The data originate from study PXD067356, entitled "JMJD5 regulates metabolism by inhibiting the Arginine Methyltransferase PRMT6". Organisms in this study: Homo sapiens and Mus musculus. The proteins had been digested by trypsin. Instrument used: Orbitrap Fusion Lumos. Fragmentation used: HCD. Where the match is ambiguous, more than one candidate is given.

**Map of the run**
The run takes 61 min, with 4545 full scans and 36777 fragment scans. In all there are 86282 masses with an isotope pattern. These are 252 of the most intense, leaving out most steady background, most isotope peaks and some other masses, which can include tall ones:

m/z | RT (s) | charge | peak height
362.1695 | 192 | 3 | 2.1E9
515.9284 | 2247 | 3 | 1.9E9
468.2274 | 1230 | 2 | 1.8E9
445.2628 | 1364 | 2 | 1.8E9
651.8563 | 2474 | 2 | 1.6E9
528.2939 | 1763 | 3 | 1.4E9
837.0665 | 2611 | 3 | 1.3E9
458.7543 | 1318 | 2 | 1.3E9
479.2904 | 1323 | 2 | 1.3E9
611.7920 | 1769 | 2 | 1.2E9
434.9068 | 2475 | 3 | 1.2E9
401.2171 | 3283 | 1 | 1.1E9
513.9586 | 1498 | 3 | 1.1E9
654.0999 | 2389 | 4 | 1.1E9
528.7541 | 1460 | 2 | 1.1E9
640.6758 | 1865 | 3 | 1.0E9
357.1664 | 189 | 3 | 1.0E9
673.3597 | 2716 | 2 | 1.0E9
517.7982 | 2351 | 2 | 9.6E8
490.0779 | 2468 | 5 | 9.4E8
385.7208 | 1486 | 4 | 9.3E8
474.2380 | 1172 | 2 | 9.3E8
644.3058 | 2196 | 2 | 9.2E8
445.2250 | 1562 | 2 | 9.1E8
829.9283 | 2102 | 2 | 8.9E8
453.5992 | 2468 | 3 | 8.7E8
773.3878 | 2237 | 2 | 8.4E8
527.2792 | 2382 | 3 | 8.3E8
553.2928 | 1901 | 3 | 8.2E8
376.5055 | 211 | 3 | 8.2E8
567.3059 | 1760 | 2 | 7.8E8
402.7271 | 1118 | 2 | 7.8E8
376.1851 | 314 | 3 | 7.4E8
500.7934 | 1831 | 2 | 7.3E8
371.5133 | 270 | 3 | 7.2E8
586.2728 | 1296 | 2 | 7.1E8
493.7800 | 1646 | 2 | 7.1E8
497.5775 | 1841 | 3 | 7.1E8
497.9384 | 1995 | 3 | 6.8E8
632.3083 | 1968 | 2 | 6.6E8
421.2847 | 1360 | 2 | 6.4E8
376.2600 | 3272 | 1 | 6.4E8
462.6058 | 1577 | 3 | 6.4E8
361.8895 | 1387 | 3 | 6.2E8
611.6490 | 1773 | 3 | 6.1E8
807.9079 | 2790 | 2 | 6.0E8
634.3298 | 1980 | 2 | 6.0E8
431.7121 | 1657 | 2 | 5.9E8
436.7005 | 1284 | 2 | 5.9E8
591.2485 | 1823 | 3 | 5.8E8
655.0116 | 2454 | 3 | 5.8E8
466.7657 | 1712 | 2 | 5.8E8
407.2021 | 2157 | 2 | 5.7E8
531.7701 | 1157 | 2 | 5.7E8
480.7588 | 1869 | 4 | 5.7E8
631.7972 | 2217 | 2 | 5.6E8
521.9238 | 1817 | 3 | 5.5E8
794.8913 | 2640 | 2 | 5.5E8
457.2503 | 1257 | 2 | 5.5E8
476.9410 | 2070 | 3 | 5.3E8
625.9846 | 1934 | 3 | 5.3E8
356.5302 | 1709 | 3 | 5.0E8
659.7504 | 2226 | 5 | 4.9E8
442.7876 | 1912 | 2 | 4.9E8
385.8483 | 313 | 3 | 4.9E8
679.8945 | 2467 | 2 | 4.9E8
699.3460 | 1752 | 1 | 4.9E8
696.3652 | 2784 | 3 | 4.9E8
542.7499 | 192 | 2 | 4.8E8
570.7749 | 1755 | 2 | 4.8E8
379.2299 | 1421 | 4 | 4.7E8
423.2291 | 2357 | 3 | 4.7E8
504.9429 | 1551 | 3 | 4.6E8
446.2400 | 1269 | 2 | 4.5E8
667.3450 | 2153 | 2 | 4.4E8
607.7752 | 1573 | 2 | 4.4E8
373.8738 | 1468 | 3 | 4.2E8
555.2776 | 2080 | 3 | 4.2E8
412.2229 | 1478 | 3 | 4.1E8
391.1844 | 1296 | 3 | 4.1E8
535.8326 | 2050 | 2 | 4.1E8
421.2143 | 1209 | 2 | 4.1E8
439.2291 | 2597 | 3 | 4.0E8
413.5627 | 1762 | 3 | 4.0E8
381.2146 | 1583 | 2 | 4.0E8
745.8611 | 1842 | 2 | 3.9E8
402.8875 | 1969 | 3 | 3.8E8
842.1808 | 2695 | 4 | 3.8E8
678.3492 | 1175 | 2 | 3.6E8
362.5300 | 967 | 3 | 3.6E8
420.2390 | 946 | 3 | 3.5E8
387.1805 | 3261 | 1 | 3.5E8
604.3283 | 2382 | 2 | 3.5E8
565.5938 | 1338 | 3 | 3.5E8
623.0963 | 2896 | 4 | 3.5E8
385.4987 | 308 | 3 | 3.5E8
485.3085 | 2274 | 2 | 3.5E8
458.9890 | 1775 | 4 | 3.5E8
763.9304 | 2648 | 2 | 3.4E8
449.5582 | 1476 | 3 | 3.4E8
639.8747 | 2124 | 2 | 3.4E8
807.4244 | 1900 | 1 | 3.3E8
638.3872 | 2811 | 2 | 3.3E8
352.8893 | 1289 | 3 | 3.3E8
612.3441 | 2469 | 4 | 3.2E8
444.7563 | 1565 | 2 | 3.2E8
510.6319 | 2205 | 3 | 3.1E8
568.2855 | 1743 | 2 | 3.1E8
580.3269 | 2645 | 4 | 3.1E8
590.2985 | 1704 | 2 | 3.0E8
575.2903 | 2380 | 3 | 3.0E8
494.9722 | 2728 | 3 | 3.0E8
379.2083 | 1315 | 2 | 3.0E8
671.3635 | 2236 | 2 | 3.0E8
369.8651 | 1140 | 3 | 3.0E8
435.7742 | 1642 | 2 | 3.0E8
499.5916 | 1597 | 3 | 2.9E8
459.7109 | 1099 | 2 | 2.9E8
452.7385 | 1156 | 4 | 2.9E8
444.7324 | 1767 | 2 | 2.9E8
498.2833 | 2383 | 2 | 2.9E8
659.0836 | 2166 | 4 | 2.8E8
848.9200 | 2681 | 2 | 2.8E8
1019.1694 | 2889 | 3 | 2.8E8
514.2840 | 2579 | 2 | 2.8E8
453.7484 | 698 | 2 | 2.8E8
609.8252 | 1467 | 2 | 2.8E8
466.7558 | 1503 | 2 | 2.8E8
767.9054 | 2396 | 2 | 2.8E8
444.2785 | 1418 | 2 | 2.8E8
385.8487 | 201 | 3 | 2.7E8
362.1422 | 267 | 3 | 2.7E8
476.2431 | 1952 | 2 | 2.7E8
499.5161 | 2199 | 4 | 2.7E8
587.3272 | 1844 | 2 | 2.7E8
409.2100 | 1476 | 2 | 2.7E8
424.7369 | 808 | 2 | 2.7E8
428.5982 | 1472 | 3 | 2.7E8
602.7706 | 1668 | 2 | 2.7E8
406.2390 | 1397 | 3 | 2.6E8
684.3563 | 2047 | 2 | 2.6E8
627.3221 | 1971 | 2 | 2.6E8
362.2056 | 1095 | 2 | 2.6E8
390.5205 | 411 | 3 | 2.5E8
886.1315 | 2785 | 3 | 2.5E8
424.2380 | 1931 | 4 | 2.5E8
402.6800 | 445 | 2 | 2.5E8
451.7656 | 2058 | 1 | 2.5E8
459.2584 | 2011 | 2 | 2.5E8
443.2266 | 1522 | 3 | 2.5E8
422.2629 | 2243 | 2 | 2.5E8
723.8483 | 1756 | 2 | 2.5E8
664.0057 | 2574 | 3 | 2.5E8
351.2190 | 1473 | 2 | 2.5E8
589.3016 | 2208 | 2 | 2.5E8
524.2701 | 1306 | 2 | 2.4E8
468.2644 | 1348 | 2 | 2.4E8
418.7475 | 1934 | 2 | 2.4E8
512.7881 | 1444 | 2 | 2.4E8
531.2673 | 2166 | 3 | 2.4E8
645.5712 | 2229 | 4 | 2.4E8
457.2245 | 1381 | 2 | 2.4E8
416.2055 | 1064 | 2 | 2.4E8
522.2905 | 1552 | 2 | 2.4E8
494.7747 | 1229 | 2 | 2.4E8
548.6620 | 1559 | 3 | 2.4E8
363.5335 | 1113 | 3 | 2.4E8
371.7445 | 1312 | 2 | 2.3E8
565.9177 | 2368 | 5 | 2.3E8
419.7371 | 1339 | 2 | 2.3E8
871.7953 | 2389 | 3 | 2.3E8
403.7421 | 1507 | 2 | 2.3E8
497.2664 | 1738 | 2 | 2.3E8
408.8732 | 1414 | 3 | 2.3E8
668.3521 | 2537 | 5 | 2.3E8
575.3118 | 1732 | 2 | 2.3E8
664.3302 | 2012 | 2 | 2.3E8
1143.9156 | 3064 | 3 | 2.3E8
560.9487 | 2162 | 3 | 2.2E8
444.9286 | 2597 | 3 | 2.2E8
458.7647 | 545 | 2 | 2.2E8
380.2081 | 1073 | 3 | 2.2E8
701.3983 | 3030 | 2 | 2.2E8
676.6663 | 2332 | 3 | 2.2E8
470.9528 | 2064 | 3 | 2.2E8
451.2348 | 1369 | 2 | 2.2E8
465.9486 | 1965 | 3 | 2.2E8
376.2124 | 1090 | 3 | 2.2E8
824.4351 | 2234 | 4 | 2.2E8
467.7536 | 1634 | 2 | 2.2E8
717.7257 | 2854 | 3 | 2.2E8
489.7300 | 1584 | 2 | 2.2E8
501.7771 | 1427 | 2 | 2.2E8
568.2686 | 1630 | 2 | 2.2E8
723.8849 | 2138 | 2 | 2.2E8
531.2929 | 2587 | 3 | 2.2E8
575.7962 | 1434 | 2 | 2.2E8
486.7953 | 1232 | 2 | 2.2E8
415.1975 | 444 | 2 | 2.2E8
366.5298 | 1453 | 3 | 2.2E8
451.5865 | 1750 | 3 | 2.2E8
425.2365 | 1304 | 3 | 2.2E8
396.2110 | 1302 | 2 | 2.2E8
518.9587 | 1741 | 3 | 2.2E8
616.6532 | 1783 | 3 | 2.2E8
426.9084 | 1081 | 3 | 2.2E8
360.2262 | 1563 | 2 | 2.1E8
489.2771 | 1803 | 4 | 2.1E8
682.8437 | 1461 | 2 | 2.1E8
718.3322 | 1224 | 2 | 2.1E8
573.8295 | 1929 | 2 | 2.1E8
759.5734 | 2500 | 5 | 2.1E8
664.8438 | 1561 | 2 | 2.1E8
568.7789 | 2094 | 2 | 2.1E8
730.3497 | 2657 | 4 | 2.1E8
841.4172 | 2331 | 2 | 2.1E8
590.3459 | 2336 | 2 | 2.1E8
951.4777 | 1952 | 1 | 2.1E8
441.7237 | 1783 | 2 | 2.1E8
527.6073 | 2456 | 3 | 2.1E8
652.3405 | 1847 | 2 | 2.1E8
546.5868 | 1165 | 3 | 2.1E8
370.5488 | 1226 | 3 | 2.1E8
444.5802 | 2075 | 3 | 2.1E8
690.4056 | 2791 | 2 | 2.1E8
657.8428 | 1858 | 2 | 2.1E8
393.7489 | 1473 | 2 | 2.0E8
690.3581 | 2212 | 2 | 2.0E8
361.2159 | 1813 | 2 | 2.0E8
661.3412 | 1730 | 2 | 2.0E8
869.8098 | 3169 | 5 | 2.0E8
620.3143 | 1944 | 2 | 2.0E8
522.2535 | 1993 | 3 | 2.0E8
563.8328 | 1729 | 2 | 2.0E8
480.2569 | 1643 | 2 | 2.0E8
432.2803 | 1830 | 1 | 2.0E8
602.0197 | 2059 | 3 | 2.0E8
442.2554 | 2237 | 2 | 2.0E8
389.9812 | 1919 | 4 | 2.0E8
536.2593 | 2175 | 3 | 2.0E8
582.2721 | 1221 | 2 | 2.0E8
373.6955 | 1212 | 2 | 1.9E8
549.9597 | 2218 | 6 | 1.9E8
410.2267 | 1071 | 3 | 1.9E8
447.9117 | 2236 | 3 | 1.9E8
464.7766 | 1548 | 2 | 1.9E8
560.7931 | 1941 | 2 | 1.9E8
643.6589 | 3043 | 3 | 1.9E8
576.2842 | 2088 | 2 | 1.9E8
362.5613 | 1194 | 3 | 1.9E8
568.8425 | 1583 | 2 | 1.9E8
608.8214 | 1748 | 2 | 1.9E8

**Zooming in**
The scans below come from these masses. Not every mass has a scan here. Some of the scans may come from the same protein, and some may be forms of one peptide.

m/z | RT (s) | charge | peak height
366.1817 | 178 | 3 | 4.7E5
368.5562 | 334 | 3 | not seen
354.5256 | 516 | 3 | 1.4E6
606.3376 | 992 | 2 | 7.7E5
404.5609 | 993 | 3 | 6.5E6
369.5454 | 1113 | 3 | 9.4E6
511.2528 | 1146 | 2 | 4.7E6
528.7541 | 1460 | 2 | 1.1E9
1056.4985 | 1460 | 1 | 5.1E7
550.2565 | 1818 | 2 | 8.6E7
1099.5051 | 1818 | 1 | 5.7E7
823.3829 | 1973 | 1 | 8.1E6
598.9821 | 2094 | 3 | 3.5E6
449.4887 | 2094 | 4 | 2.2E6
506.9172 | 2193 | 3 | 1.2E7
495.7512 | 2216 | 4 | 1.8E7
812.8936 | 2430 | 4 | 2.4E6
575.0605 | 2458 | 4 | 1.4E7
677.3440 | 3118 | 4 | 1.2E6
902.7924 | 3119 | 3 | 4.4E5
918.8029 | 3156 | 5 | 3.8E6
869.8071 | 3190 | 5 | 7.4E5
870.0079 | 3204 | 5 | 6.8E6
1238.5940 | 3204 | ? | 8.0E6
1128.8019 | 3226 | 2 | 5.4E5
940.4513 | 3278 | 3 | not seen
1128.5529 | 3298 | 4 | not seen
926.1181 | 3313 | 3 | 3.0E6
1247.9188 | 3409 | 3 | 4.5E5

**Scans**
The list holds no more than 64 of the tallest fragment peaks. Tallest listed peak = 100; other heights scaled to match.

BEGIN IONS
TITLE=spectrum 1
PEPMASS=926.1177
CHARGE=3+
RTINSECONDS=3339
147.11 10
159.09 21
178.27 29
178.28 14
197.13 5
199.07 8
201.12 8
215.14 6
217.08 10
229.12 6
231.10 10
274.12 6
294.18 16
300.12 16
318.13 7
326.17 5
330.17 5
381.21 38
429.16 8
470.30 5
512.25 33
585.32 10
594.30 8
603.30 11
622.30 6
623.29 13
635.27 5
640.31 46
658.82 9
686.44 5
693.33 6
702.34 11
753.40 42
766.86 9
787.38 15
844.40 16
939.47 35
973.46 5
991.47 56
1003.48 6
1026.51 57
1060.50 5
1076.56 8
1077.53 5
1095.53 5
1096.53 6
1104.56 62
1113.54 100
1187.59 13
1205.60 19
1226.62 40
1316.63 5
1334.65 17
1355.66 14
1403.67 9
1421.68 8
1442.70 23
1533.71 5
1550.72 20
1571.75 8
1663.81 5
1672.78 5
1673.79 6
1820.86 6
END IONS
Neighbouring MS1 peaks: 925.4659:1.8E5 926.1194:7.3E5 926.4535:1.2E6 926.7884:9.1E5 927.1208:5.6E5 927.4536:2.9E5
Proposed peptides:
1. KIDLDSDGFLTESELSSWIQMSFK | 0.99
Annotation: 147.11 y1, 159.09 immonium W, 197.13 int(LT-H2O), 199.07 int(ES-H2O), 201.12 int(LS), 215.14 int(LT), 217.08 int(ES), 229.12 int(ID), 231.10 int(TE), 274.12 int(SW), 294.18 y2, 300.12 int(TES-H2O), 318.13 int(TES), 330.17 int(SEL), 381.21 y3, 470.30 b4, 512.25 y4, 585.32 b5, 594.30 b11-H2O 2+, 603.30 b11 2+, 622.30 y5-H2O, 623.29 y5-NH3, 640.31 y5, 658.82 b12-H2O 2+, 702.34 b13-H2O 2+, 753.40 y6, 766.86 b14-H2O 2+, 787.38 b7, 844.40 b8, 939.47 y7, 973.46 b9-H2O, 991.47 b9, 1003.48 b18-H2O 2+, 1026.51 y8, 1060.50 b19-NH3 2+, 1076.56 a10, 1095.53 y9-H2O, 1096.53 y9-H2O iso1, 1104.56 b10, 1113.54 y9, 1187.59 b11-H2O, 1205.60 b11, 1226.62 y10, 1316.63 b12-H2O, 1334.65 b12, 1355.66 y11, 1403.67 b13-H2O, 1421.68 b13, 1442.70 y12, 1550.72 b14, 1571.75 y13, 1663.81 b15, 1672.78 y14, 1673.79 y14 iso1, 1820.86 b17-NH3

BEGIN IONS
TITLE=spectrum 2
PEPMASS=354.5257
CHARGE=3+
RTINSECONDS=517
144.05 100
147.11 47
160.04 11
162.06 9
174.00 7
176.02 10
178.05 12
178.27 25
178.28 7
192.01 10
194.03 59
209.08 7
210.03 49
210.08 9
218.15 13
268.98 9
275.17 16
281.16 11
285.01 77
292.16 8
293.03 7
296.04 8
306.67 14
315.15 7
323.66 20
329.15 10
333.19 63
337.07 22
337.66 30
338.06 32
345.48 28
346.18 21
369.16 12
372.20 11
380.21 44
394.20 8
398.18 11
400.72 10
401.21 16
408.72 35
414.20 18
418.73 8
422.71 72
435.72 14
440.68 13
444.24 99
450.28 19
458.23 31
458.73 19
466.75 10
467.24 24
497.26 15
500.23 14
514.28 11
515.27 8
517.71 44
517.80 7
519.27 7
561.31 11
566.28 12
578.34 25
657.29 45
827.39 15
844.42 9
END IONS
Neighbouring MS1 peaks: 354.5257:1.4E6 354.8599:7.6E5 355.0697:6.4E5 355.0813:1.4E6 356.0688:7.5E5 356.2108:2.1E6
Proposed peptides:
1. (carb)-RRTGC(cam)IGAK | 0.75
Annotation: 147.11 y1, 218.15 y2, 275.17 y3, 329.15 b5-NH3 2+, 337.66 b5 2+, 394.20 b6 2+, 414.20 b7-NH3 2+, 422.71 b7 2+, 458.23 b8 2+, 497.26 b4-NH3, 514.28 b4, 657.29 b5-NH3, 827.39 b7-NH3, 844.42 b7

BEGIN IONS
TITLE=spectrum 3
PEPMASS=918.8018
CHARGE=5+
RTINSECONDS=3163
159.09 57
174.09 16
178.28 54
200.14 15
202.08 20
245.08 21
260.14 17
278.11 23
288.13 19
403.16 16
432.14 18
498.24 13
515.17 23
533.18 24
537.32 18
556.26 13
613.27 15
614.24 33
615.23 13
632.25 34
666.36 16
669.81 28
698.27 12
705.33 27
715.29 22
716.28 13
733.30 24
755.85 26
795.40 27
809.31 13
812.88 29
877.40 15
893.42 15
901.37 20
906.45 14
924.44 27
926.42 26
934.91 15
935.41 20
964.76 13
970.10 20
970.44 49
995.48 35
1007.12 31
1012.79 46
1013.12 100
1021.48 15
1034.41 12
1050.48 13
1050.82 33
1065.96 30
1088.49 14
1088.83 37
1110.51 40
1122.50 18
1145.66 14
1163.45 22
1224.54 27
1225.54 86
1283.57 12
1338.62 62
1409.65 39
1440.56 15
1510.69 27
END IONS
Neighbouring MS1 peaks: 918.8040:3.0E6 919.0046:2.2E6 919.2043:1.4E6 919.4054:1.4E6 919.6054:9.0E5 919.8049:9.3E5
Proposed peptides:
1. NSDDTVTWDEYNIQMYDR(cit)VIDFDENTALDDAEEESFRK | 0.90
Annotation: 159.09 immonium W, 174.09 a2, 202.08 b2, 245.08 int(DE), 260.14 int(TW-CO), 278.11 int(YN), 288.13 int(TW), 403.16 int(TWD), 432.14 b4, 498.24 y8 2+, 515.17 b5-H2O, 533.18 b5, 537.32 y4, 613.27 y10 2+, 614.24 b6-H2O, 615.23 b6-NH3, 632.25 b6, 666.36 y5, 669.81 y11 2+, 705.33 y12 2+, 715.29 b7-H2O, 716.28 b7-NH3, 733.30 b7, 755.85 y13 2+, 795.40 y6, 812.88 y14 2+, 877.40 y15 2+, 901.37 b8-H2O, 924.44 y7, 934.91 y16 2+, 935.41 y16 2+ iso1, 970.44 y24 3+, 995.48 y8, 1013.12 y25 3+, 1034.41 b9, 1050.82 y26 3+, 1065.96 y18 2+, 1088.83 y27 3+, 1110.51 y9, 1122.50 y19 2+, 1163.45 b10, 1224.54 y30 3+, 1225.54 y10, 1338.62 y11, 1409.65 y12, 1440.56 b12

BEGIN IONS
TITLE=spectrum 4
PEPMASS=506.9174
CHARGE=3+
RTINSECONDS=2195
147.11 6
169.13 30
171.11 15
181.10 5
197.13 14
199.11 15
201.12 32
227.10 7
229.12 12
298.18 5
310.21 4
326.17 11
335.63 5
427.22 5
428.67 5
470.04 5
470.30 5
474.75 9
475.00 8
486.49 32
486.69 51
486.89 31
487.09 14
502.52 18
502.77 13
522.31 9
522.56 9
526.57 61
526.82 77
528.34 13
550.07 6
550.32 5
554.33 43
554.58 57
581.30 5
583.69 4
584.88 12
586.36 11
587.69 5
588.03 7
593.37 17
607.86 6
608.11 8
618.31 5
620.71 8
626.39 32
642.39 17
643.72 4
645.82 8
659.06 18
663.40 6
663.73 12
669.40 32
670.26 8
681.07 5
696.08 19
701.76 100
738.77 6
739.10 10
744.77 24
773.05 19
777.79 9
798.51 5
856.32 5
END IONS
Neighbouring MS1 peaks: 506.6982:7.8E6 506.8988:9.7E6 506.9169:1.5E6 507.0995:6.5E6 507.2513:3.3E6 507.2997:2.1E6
Proposed peptides:
1. DIEHFLEMSRNK | 0.90
Annotation: 147.11 y1, 201.12 a2, 229.12 b2, 581.30 y9 2+, 618.31 y5-NH3, 645.82 y10 2+

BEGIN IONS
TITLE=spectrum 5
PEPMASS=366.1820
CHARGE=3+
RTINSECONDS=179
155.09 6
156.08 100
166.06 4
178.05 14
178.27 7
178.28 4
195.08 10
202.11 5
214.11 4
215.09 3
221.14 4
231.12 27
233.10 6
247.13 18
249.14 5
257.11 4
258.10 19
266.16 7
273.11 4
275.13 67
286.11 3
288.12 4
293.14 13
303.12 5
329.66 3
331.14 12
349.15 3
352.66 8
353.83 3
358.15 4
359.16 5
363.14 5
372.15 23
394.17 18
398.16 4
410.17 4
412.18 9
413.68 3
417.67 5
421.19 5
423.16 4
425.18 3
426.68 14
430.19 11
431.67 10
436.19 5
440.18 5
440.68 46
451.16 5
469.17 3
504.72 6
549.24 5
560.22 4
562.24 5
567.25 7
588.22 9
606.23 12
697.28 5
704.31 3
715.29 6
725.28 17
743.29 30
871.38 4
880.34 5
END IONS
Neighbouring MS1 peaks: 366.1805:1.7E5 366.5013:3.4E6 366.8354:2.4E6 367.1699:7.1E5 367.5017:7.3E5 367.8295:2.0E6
Proposed peptides:
1. LAAHHHHHH | 0.95
Annotation: 156.08 y1, 275.13 y2-H2O, 293.14 y2, 352.66 y5 2+, 412.18 y3-H2O, 421.19 y6 2+, 430.19 y3, 549.24 y4-H2O, 567.25 y4, 704.31 y5

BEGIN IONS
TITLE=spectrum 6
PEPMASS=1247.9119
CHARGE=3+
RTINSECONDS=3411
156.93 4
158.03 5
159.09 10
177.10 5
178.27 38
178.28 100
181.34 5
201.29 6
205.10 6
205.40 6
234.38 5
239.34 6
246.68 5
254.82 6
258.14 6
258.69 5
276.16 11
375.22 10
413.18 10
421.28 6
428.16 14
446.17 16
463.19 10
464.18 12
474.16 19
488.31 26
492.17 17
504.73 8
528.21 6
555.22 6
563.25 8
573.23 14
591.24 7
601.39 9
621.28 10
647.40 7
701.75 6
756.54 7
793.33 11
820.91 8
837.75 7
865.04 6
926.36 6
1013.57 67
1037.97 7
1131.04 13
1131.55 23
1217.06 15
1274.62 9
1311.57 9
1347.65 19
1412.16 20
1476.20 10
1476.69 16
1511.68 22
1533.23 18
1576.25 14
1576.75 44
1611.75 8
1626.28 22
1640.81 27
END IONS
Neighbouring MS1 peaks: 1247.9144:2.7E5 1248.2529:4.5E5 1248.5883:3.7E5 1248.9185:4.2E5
Proposed peptides:
1. N(deam)GDGFVSLEEFLGDYRWDPTANEDPEWILVEK | 0.30
Annotation: 159.09 immonium W, 258.14 y2-H2O, 276.16 y2, 375.22 y3, 413.18 int(PEW), 464.18 a5, 474.16 b5-H2O, 488.31 y4, 492.17 b5, 528.21 int(DPEW), 563.25 a6, 573.23 b6-H2O, 591.24 b6, 601.39 y5, 621.28 int(DYRW), 820.91 y14 2+, 1013.57 y8, 1131.04 y18 2+, 1131.55 y18 2+ iso1, 1217.06 y20 2+, 1476.20 y24 2+, 1576.25 y26 2+, 1576.75 y26 2+ iso1, 1640.81 y14

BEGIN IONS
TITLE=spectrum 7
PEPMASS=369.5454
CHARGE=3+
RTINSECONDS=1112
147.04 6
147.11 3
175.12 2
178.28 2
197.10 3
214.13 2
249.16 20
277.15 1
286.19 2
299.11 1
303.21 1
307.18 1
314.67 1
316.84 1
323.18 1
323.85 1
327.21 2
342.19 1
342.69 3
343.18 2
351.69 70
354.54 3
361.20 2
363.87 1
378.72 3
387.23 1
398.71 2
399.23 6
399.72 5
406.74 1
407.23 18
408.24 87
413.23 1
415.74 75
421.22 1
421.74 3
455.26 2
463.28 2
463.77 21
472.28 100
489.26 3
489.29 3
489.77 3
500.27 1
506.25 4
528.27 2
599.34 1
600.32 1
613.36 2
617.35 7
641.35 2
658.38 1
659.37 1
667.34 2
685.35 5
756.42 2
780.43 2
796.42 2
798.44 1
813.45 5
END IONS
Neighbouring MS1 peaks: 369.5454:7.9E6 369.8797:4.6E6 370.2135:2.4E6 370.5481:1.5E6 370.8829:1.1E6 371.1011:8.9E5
Proposed peptides:
1. YLGRQWRK | 0.99
Annotation: 147.11 y1, 214.13 int(GR), 249.16 a2, 277.15 b2, 286.19 y2-NH3, 303.21 y2, 327.21 int(LGR), 342.19 int(GRQ), 363.87 prec-NH3 3+, 378.72 y5-NH3 2+, 387.23 y5 2+, 407.23 y6-NH3 2+, 415.74 y6 2+, 463.77 y7-NH3 2+, 472.28 y7 2+, 489.29 y3, 528.27 int(GRQW), 599.34 y4-H2O, 600.32 b5-H2O, 617.35 y4, 756.42 y5-NH3, 813.45 y6-NH3

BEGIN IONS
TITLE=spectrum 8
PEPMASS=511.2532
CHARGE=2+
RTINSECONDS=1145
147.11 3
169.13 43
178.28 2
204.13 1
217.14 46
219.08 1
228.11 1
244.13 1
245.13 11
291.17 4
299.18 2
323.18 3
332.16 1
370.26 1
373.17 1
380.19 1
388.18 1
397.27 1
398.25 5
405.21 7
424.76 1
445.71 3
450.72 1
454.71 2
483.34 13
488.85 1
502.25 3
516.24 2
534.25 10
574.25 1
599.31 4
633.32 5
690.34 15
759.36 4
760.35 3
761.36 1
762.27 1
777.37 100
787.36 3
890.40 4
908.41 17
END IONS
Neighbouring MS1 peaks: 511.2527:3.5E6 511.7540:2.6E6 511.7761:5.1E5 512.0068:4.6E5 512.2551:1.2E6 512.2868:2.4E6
Proposed peptides:
1. LMSGVENSGK | 0.99
Annotation: 147.11 y1, 204.13 y2, 217.14 a2, 219.08 int(MS), 244.13 int(SGV), 245.13 b2, 291.17 y3, 332.16 b3, 373.17 int(SGVE), 380.19 y8-H2O 2+, 388.18 y4-NH3, 405.21 y4, 445.71 y9-H2O 2+, 454.71 y9 2+, 502.25 prec-H2O 2+, 516.24 y5-H2O, 534.25 y5, 633.32 y6, 690.34 y7, 759.36 y8-H2O, 760.35 y8-NH3, 777.37 y8, 890.40 y9-H2O, 908.41 y9

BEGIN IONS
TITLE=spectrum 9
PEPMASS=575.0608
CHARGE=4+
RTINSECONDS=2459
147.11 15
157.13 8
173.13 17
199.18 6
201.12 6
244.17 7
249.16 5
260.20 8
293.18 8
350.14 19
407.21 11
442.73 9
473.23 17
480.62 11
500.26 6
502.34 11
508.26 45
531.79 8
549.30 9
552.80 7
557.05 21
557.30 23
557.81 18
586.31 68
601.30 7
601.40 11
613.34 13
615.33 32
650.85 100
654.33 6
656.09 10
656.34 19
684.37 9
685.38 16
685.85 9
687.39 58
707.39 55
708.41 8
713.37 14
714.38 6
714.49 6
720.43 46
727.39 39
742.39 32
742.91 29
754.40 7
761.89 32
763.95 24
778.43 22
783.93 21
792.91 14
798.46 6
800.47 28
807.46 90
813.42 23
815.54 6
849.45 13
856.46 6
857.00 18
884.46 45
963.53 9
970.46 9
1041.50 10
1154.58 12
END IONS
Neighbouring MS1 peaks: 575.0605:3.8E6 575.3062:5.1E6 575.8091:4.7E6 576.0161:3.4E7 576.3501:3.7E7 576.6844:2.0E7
Proposed peptides:
1. GQRASLEAAIADAEQRGELAIK | 0.99
Annotation: 147.11 y1, 260.20 y2, 407.21 b8 2+, 442.73 b9 2+, 500.26 b5, 549.30 y10-NH3 2+, 557.81 y10 2+, 613.34 b6, 615.33 y11 2+, 650.85 y12 2+, 656.34 b19 3+, 707.39 y13 2+, 742.39 b7, 742.91 y14 2+, 778.43 y15 2+, 813.42 b8, 856.46 a9, 884.46 b9

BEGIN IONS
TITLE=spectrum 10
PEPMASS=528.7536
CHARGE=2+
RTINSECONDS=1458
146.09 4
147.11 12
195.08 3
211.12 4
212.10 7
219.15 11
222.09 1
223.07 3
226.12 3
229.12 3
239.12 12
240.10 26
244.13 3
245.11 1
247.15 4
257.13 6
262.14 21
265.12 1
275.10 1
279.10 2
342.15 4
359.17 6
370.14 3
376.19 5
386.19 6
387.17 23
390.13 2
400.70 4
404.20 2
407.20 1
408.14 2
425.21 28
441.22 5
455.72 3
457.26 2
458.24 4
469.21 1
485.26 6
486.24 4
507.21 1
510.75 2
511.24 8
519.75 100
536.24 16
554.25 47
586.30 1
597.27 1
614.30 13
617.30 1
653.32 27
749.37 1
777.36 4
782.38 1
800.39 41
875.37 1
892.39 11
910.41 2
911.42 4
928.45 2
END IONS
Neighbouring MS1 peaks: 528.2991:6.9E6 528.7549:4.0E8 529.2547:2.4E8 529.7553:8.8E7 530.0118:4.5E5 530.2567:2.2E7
Proposed peptides:
1. QQFVEYDK | 0.99
Annotation: 147.11 y1, 219.15 int(FV-CO), 229.12 int(VE), 239.12 b2-H2O, 240.10 b2-NH3, 244.13 y2-H2O, 245.11 y2-NH3, 247.15 int(FV), 257.13 b2, 262.14 y2, 279.10 int(YD), 376.19 int(FVE), 386.19 b3-H2O, 387.17 b3-NH3, 390.13 int(EYD-H2O), 400.70 y6 2+, 404.20 b3, 407.20 y3-H2O, 408.14 int(EYD), 425.21 y3, 455.72 y7-H2O 2+, 485.26 b4-H2O, 486.24 b4-NH3, 507.21 int(VEYD), 519.75 prec-H2O 2+, 536.24 y4-H2O, 554.25 y4, 614.30 b5-H2O, 653.32 y5, 777.36 b6-H2O, 782.38 y6-H2O, 800.39 y6, 892.39 b7-H2O, 910.41 b7, 911.42 y7-NH3, 928.45 y7

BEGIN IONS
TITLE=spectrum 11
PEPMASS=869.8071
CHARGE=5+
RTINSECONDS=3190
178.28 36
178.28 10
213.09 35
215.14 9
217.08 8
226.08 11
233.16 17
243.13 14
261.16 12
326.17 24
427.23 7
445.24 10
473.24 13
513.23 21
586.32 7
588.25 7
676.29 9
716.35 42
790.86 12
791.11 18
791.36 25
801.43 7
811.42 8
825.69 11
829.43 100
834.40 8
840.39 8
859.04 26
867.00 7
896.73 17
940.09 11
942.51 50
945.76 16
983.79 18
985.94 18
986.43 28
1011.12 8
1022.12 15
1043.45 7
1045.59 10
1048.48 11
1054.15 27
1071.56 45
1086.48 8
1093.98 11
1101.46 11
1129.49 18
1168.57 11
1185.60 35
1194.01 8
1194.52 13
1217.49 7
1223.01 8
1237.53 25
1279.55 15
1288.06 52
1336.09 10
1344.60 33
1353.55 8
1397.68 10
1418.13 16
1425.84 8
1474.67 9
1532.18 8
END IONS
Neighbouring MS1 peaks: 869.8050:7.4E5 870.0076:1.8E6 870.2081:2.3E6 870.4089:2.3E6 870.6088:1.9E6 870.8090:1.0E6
Proposed peptides:
1. KLSEEEILENPDLFLTSEATDYGRQLHDDYFYHDEL | 0.99
Annotation: 213.09 int(PD), 215.14 int(LT), 217.08 int(SE), 233.16 int(LF-CO), 243.13 y2-H2O, 261.16 int(LF), 326.17 int(PDL), 473.24 int(PDLF), 513.23 y4, 586.32 int(PDLFL), 676.29 y5, 716.35 b6, 801.43 a7, 811.42 b7-H2O, 829.43 b7, 859.04 y21 3+, 896.73 y22 3+, 942.51 b8, 945.76 y23 3+, 985.94 y15 2+, 986.43 y7, 1043.45 y16 2+, 1054.15 y26 3+, 1071.56 b9, 1093.98 y17 2+, 1101.46 y8, 1129.49 y18 2+, 1168.57 b10-NH3, 1185.60 b10, 1194.01 y19 2+, 1194.52 y19 2+ iso1, 1237.53 y20 2+, 1279.55 y21-NH3 2+, 1288.06 y21 2+, 1336.09 y22-NH3 2+, 1344.60 y22 2+, 1353.55 y10, 1397.68 b12, 1418.13 y23 2+, 1474.67 y24 2+, 1532.18 y25 2+

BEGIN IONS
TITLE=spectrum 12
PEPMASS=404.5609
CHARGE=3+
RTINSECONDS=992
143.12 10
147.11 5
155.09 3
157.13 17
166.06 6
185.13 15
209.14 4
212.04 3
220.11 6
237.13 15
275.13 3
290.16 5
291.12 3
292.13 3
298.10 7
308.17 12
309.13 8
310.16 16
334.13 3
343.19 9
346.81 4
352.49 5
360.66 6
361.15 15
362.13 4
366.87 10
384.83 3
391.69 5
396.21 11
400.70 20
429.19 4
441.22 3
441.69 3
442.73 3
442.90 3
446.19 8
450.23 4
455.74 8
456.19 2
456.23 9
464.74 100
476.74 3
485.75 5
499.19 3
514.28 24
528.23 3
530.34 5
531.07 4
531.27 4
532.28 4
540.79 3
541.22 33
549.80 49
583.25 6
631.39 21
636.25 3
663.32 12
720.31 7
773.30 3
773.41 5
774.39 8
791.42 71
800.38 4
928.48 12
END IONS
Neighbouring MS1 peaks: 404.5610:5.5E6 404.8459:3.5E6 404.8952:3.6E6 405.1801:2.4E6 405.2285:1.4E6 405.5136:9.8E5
Proposed peptides:
1. IAVHC(cam)TVRGAK | 0.99
Annotation: 147.11 y1, 157.13 a2, 185.13 b2, 209.14 int(VH-CO), 237.13 int(VH), 298.10 int(HC(cam)), 308.17 int(AVH), 310.16 y8 3+, 343.19 y9 3+, 366.87 y10 3+, 396.21 y7 2+, 455.74 y8-H2O 2+, 456.23 y8-NH3 2+, 464.74 y8 2+, 514.28 y9 2+, 530.34 y5, 540.79 y10-H2O 2+, 549.80 y10 2+, 631.39 y6, 773.41 y7-H2O, 774.39 y7-NH3, 791.42 y7, 928.48 y8

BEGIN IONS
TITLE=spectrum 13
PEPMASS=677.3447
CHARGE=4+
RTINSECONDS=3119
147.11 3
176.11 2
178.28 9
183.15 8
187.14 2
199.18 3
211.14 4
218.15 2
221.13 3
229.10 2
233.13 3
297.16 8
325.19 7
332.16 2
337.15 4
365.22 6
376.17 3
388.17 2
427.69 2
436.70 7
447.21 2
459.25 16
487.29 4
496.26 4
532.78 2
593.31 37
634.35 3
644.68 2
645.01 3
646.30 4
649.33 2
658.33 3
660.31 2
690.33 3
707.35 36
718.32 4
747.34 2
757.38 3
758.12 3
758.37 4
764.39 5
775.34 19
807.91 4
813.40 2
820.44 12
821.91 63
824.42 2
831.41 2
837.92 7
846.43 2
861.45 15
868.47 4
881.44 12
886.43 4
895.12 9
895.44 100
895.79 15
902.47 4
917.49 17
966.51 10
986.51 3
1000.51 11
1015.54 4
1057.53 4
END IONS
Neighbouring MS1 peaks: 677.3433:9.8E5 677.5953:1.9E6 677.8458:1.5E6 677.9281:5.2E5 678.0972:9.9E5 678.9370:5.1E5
Proposed peptides:
1. DC(cam)RLTEPLGMRIAEFPLNPMFAK | 0.99
Annotation: 147.11 y1, 183.15 int(PL-CO), 211.14 int(PL), 218.15 y2, 229.10 int(PM), 297.16 y5 2+, 325.19 int(PLN), 365.22 y3, 376.17 int(PMF), 388.17 b6 2+, 427.69 b7-H2O 2+, 436.70 b7 2+, 447.21 int(PMFA), 459.25 y8 2+, 496.26 y4, 532.78 y9 2+, 593.31 y5, 644.68 y17 3+, 645.01 y17 3+ iso1, 646.30 b5, 690.33 y6-NH3, 707.35 y6, 747.34 a6, 757.38 b13 2+, 775.34 b6, 820.44 y7, 821.91 b14 2+, 824.42 y14-NH3 2+, 861.45 y15 2+, 886.43 b15-H2O 2+, 895.44 b15 2+, 917.49 y8, 966.51 y17 2+, 1000.51 b17 2+, 1057.53 b18 2+

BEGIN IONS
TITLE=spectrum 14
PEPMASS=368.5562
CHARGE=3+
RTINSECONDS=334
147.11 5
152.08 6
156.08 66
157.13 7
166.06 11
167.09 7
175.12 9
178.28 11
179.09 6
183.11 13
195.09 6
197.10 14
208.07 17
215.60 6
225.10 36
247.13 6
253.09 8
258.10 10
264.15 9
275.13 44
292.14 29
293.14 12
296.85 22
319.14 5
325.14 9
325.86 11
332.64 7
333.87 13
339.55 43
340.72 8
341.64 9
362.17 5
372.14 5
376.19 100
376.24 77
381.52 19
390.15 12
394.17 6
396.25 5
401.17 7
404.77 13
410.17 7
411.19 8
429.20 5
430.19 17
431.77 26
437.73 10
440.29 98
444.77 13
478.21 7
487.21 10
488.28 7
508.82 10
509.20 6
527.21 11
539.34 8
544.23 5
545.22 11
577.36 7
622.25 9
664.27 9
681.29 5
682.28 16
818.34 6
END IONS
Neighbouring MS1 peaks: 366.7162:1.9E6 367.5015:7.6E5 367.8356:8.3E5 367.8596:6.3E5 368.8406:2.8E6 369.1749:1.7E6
Proposed peptides:
1. SHAIRVHRK | 0.99
Annotation: 147.11 y1, 197.10 a2, 225.10 b2, 339.55 y8 3+, 396.25 y6-NH3 2+, 404.77 y6 2+, 431.77 y7-NH3 2+, 440.29 y7 2+, 508.82 y8 2+, 539.34 y4

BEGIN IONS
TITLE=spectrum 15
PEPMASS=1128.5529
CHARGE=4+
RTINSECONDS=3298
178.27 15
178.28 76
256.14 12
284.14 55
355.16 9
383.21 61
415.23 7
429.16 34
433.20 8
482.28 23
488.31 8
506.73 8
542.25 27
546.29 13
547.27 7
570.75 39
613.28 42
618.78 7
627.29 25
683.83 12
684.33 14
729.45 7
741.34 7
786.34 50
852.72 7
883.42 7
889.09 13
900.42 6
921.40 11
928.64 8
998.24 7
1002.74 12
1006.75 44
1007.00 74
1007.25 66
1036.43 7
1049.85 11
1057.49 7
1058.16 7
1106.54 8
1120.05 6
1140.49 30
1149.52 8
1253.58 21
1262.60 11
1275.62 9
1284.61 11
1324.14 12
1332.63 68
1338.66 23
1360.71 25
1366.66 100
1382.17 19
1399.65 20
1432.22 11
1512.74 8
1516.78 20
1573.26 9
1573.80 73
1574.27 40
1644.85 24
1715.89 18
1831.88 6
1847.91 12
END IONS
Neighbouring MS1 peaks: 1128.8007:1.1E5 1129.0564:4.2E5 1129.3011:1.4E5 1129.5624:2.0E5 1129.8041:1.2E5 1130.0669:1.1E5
Proposed peptides:
1. DNDGRLDPQELLPWVVPNNQGIAQEEALHLIDEMDLNGDK | 0.90
Annotation: 355.16 int(PQE), 383.21 int(PWV), 433.20 y4, 482.28 int(RLDP), 546.29 y5, 570.75 b10 2+, 618.78 b11-NH3 2+, 627.29 b11 2+, 683.83 b12 2+, 786.34 b7, 921.40 y8, 1036.43 y9, 1140.49 b10, 1149.52 y10, 1253.58 b11, 1262.60 y11, 1332.63 y24 2+, 1338.66 a12, 1366.66 b12, 1382.17 y25 2+, 1399.65 y12, 1512.74 y13, 1573.26 y28 2+, 1847.91 b16

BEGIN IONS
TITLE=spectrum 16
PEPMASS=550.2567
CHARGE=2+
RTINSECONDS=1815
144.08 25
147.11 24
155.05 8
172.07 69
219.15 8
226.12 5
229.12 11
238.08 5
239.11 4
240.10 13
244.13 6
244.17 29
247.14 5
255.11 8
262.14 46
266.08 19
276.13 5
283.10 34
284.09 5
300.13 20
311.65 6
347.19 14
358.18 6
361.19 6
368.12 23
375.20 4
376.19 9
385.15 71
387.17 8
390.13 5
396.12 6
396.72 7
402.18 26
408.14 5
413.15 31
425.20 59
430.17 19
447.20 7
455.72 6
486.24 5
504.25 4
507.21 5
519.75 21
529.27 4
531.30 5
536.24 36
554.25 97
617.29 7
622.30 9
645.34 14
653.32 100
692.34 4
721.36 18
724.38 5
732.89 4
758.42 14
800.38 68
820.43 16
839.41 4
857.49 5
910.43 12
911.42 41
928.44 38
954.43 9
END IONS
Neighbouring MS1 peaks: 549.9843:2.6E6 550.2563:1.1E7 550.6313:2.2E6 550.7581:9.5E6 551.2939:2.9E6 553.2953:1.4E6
Relative to scan 10, this peptide measures about 43.01 Da heavier. Shared peaks include that scan's y1, y2, y3, y4, y5, y6 and y7. Shifted by that mass: that scan's b2 to 300.13, b3 to 447.20.
Proposed peptides:
1. (carb)-QQFVEYDK | 0.90
Annotation: 144.08 a1, 147.11 y1, 172.07 b1, 219.15 int(FV-CO), 229.12 int(VE), 244.13 y2-H2O, 247.14 int(FV), 262.14 y2, 276.13 int(QF), 283.10 b2-NH3, 300.13 b2, 358.18 int(FVE-H2O), 375.20 int(QFV), 376.19 int(FVE), 390.13 int(EYD-H2O), 408.14 int(EYD), 425.20 y3, 430.17 b3-NH3, 447.20 b3, 455.72 y7-H2O 2+, 504.25 int(QFVE), 507.21 int(VEYD), 536.24 y4-H2O, 554.25 y4, 653.32 y5, 800.38 y6, 910.43 y7-H2O, 911.42 y7-NH3, 928.44 y7

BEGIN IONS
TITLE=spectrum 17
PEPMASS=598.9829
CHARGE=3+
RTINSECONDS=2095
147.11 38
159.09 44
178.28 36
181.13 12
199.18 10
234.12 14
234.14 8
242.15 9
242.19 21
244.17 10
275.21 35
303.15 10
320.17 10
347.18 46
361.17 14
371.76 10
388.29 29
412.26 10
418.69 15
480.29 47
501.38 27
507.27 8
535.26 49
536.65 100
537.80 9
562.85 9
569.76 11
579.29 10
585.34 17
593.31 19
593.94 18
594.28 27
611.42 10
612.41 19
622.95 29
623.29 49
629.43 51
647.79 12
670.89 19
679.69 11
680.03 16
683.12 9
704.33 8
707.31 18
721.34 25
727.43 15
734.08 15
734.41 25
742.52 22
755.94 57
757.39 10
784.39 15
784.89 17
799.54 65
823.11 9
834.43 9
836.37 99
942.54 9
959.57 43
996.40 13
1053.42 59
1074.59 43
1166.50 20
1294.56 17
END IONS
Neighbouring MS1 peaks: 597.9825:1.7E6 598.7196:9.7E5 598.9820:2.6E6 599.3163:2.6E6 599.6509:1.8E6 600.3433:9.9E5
Proposed peptides:
1. YRNTWDC(cam)GLQILKK | 0.99
Annotation: 147.11 y1, 159.09 immonium W, 242.15 int(LQ), 242.19 int(LK), 275.21 y2, 303.15 b2-NH3, 320.17 b2, 361.17 b5 2+, 371.76 y6 2+, 388.29 y3, 412.26 int(GLQI), 418.69 b6 2+, 480.29 y8 2+, 501.38 y4, 507.27 a4, 535.26 b4, 537.80 y9 2+, 593.31 prec-NH3 3+, 612.41 y5-NH3, 629.43 y5, 647.79 b10 2+, 704.33 b11 2+, 721.34 b5, 742.52 y6, 799.54 y7, 836.37 b6, 942.54 y8-NH3, 959.57 y8, 996.40 b7, 1053.42 b8, 1074.59 y9, 1166.50 b9, 1294.56 b10

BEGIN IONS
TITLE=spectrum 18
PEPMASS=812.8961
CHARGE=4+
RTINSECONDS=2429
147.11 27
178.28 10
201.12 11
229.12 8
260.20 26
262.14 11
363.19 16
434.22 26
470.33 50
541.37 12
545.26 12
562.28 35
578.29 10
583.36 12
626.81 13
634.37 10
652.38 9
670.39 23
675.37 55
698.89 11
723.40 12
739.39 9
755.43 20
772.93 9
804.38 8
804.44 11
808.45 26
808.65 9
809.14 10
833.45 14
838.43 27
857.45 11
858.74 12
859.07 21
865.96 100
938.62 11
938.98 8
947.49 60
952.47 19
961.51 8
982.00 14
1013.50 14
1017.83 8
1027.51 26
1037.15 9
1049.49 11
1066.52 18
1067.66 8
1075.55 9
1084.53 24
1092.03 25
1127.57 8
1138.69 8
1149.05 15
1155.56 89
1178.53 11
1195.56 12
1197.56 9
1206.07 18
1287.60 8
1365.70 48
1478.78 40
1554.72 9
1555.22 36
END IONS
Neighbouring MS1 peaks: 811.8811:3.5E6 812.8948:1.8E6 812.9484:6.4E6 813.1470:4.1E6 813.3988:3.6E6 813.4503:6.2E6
Proposed peptides:
1. RALIESYQNLTRVADYC(cam)ENNYIQATDK | 0.99
Annotation: 147.11 y1, 262.14 y2, 363.19 y3, 434.22 y4, 545.26 y5-NH3, 562.28 y5, 583.36 b5, 652.38 b6-H2O, 670.39 b6, 675.37 y6, 723.40 b12 2+, 772.93 b13 2+, 804.38 b20 3+, 808.45 b14 2+, 808.65 prec-NH3 4+, 833.45 b7, 838.43 y7, 857.45 b15-NH3 2+, 858.74 b21 3+, 859.07 b21 3+ iso1, 865.96 b15 2+, 938.98 b16-NH3 2+, 947.49 b16 2+, 952.47 y8, 961.51 b8, 1027.51 b17 2+, 1049.49 y9-NH3, 1066.52 y9, 1075.55 b9, 1092.03 b18 2+, 1149.05 b19 2+, 1178.53 y10-NH3, 1195.56 y10, 1197.56 b20-NH3 2+, 1206.07 b20 2+, 1287.60 b21 2+

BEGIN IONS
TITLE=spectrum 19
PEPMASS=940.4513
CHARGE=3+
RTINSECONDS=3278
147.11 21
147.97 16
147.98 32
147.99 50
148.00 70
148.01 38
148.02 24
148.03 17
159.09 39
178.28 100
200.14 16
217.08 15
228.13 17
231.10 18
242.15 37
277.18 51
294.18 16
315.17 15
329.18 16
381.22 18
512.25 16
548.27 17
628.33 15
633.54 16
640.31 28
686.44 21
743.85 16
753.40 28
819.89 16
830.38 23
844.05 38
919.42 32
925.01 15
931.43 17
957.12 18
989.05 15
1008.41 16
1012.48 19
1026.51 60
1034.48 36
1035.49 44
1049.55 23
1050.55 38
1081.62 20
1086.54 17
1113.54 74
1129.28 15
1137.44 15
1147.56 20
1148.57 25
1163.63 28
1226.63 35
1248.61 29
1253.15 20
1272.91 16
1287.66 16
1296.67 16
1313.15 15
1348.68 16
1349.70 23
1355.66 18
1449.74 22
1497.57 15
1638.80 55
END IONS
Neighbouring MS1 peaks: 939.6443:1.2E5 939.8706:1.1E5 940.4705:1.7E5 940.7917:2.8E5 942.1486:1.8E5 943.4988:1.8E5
Relative to scan 1, the neutral mass is about 43.00 Da heavier. The peaks in common include that scan's y3, y4, y5, y6, y8, y9, y10 and y11. Shifted by that mass: that scan's b5 to 628.33, b7 to 830.38, b9 to 1034.48, b10 to 1147.56, b11 to 1248.61.
Proposed peptides:
1. (carb)-KIDLDSDGFLTESELSSWIQMSFK | 0.80
Annotation: 147.11 y1, 159.09 immonium W, 294.18 y2, 381.22 y3, 512.25 y4, 548.27 y9-H2O 2+, 628.33 b5, 640.31 y5, 753.40 y6, 830.38 b7, 1026.51 y8, 1034.48 b9, 1035.49 b9 iso1, 1113.54 y9, 1147.56 b10, 1148.57 b10 iso1, 1226.63 y10, 1248.61 b11, 1355.66 y11

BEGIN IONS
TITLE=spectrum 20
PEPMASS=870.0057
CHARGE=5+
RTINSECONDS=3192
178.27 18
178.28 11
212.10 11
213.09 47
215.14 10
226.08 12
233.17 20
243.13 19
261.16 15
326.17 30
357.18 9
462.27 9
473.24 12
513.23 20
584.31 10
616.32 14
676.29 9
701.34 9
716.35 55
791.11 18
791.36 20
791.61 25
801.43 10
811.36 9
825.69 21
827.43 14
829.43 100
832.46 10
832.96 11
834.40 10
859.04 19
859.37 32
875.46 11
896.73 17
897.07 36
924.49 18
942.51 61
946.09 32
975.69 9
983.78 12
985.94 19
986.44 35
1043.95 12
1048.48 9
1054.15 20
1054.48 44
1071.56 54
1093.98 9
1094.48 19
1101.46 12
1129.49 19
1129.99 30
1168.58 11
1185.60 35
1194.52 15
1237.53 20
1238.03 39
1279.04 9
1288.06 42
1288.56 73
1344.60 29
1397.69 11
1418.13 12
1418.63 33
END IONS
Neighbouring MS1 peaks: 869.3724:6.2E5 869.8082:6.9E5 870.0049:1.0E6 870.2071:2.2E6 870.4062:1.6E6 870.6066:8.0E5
Against scan 11, the neutral mass is about 0.99 Da heavier. Recurring here: scan 11's b8, b9, b10, b12, y4, y5, y7 and y8. Moved by the same mass, divided by the ion's charge: that scan's y16 2+ to 1043.95, y17 2+ to 1094.48, y18 2+ to 1129.99, y19 2+ to 1194.52, y20 2+ to 1238.03.
Proposed peptides:
1. KLSEEEILENPDLFLTSEATDYGRQ(deam)LHDDYFYHDEL | 0.70
2. KLSEEEILENPDLFLTSEATDYGR(cit)QLHDDYFYHDEL | 0.05
The fragments leave the site open.
Annotation, taking the likeliest candidate: 212.10 int(NP), 213.09 int(PD), 215.14 int(LT), 233.17 int(LF-CO), 243.13 y2-H2O, 261.16 int(LF), 326.17 int(PDL), 357.18 int(LEN), 473.24 int(PDLF), 513.23 y4, 584.31 b10-H2O 2+, 676.29 y5, 716.35 b6, 825.69 y20 3+, 829.43 b7, 859.37 y21 3+, 897.07 y22 3+, 942.51 b8, 946.09 y23 3+, 983.78 y24 3+, 986.44 y7, 1043.95 y16 2+, 1054.48 y26 3+, 1071.56 b9, 1094.48 y17 2+, 1101.46 y8, 1129.99 y18 2+, 1168.58 b10-NH3, 1185.60 b10, 1194.52 y19 2+, 1238.03 y20 2+, 1288.56 y21 2+, 1397.69 b12, 1418.63 y23 2+

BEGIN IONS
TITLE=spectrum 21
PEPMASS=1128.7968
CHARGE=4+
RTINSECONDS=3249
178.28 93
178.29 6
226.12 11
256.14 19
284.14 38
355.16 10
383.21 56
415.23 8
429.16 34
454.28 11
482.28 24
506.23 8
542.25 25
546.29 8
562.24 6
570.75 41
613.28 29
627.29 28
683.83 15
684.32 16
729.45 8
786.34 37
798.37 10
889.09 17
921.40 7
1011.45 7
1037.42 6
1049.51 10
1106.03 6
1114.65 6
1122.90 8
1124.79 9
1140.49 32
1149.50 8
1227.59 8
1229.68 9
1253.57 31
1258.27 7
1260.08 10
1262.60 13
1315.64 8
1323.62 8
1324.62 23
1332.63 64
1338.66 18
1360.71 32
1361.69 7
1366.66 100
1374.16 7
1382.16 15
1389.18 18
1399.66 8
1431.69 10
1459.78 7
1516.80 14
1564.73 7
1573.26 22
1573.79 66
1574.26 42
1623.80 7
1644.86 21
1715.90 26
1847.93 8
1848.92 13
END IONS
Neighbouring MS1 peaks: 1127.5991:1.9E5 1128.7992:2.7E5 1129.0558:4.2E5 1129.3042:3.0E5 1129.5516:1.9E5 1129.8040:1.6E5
Proposed peptides:
1. DNDGRLDPQELLPWVVPNNQGIAQEEALHLIDEMDLNGDK as its M+1 isotope | 0.75
Annotation: 355.16 int(PQE), 383.21 int(PWV), 482.28 int(PWVV), 506.23 b9 2+, 546.29 y5, 562.24 b10-NH3 2+, 570.75 b10 2+, 627.29 b11 2+, 683.83 b12 2+, 786.34 b7, 921.40 y8, 1011.45 b9, 1106.03 y20 2+, 1140.49 b10, 1149.50 y10, 1253.57 b11, 1262.60 y11, 1323.62 y24-H2O 2+, 1332.63 y24 2+, 1338.66 a12, 1366.66 b12, 1382.16 y25 2+, 1399.66 y12, 1431.69 y26 2+, 1573.26 y28 2+, 1847.93 b16, 1848.92 b16 iso1

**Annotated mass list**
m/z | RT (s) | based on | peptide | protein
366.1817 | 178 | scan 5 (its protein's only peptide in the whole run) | LAAHHHHHH | Nfasc (rests on one peptide)
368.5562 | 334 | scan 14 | SHAIRVHRK | DHX35
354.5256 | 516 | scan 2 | (carb)-RRTGC(cam)IGAK (uncertain) | RPL11, if the peptide is right
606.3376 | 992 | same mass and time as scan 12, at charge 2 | IAVHC(cam)TVRGAK | RPL11
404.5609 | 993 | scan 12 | IAVHC(cam)TVRGAK | RPL11
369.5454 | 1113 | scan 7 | YLGRQWRK | STRIP2 (or a close relative)
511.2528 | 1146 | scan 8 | LMSGVENSGK | TRIP4
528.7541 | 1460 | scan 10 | QQFVEYDK | RCN2
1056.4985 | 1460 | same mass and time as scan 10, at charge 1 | QQFVEYDK | RCN2
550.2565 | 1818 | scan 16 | (carb)-QQFVEYDK | RCN2
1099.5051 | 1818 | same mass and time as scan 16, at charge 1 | (carb)-QQFVEYDK | RCN2
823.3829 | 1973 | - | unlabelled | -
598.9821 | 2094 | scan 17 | YRNTWDC(cam)GLQILKK | SLC25A1
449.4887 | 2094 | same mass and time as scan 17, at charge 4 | YRNTWDC(cam)GLQILKK | SLC25A1
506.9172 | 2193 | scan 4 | DIEHFLEMSRNK | STRIP2
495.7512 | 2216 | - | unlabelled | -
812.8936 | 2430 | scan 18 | RALIESYQNLTRVADYC(cam)ENNYIQATDK | ABI1
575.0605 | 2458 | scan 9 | GQRASLEAAIADAEQRGELAIK | KRT8 (or a close relative)
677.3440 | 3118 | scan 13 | DC(cam)RLTEPLGMRIAEFPLNPMFAK | DHX35
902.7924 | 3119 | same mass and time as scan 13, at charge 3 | DC(cam)RLTEPLGMRIAEFPLNPMFAK | DHX35
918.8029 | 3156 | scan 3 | NSDDTVTWDEYNIQMYDR(cit)VIDFDENTALDDAEEESFRK | RCN2
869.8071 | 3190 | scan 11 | KLSEEEILENPDLFLTSEATDYGRQLHDDYFYHDEL | RCN2
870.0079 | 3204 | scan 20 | KLSEEEILENPDLFLTSEATDYGRQ(deam)LHDDYFYHDEL (uncertain) | RCN2, if the peptide is right
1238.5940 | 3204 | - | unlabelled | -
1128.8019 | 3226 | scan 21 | DNDGRLDPQELLPWVVPNNQGIAQEEALHLIDEMDLNGDK as its M+1 isotope (uncertain) | RCN2, if the peptide is right
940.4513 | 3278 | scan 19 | (carb)-KIDLDSDGFLTESELSSWIQMSFK (uncertain) | RCN2, if the peptide is right
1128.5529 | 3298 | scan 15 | DNDGRLDPQELLPWVVPNNQGIAQEEALHLIDEMDLNGDK | RCN2
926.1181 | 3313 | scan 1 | KIDLDSDGFLTESELSSWIQMSFK | RCN2
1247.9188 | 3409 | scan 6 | N(deam)GDGFVSLEEFLGDYRWDPTANEDPEWILVEK (only a guess) | RCN2, if the peptide is right

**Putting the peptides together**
- Scans 1, 3, 10, 11, 15 and 16: 5 peptides of Reticulocalbin-2 (RCN2, Q14257). These scans cover residues 72-95, 104-149 and 242-317 of its 317 residues. Scans 6, 19, 20 and 21 may belong here too.
- Scans 4 and 7: 2 peptides of Striatin-interacting protein 2 (STRIP2, Q9ULQ0). These scans cover residues 428-439 and 719-726 of its 834 residues. 1 of the peptides could also come from a close relative.
- Scans 13 and 14: 2 peptides of Probable ATP-dependent RNA helicase DHX35 (DHX35, Q9H5Z1). These scans cover residues 472-494 and 529-537 of its 703 residues.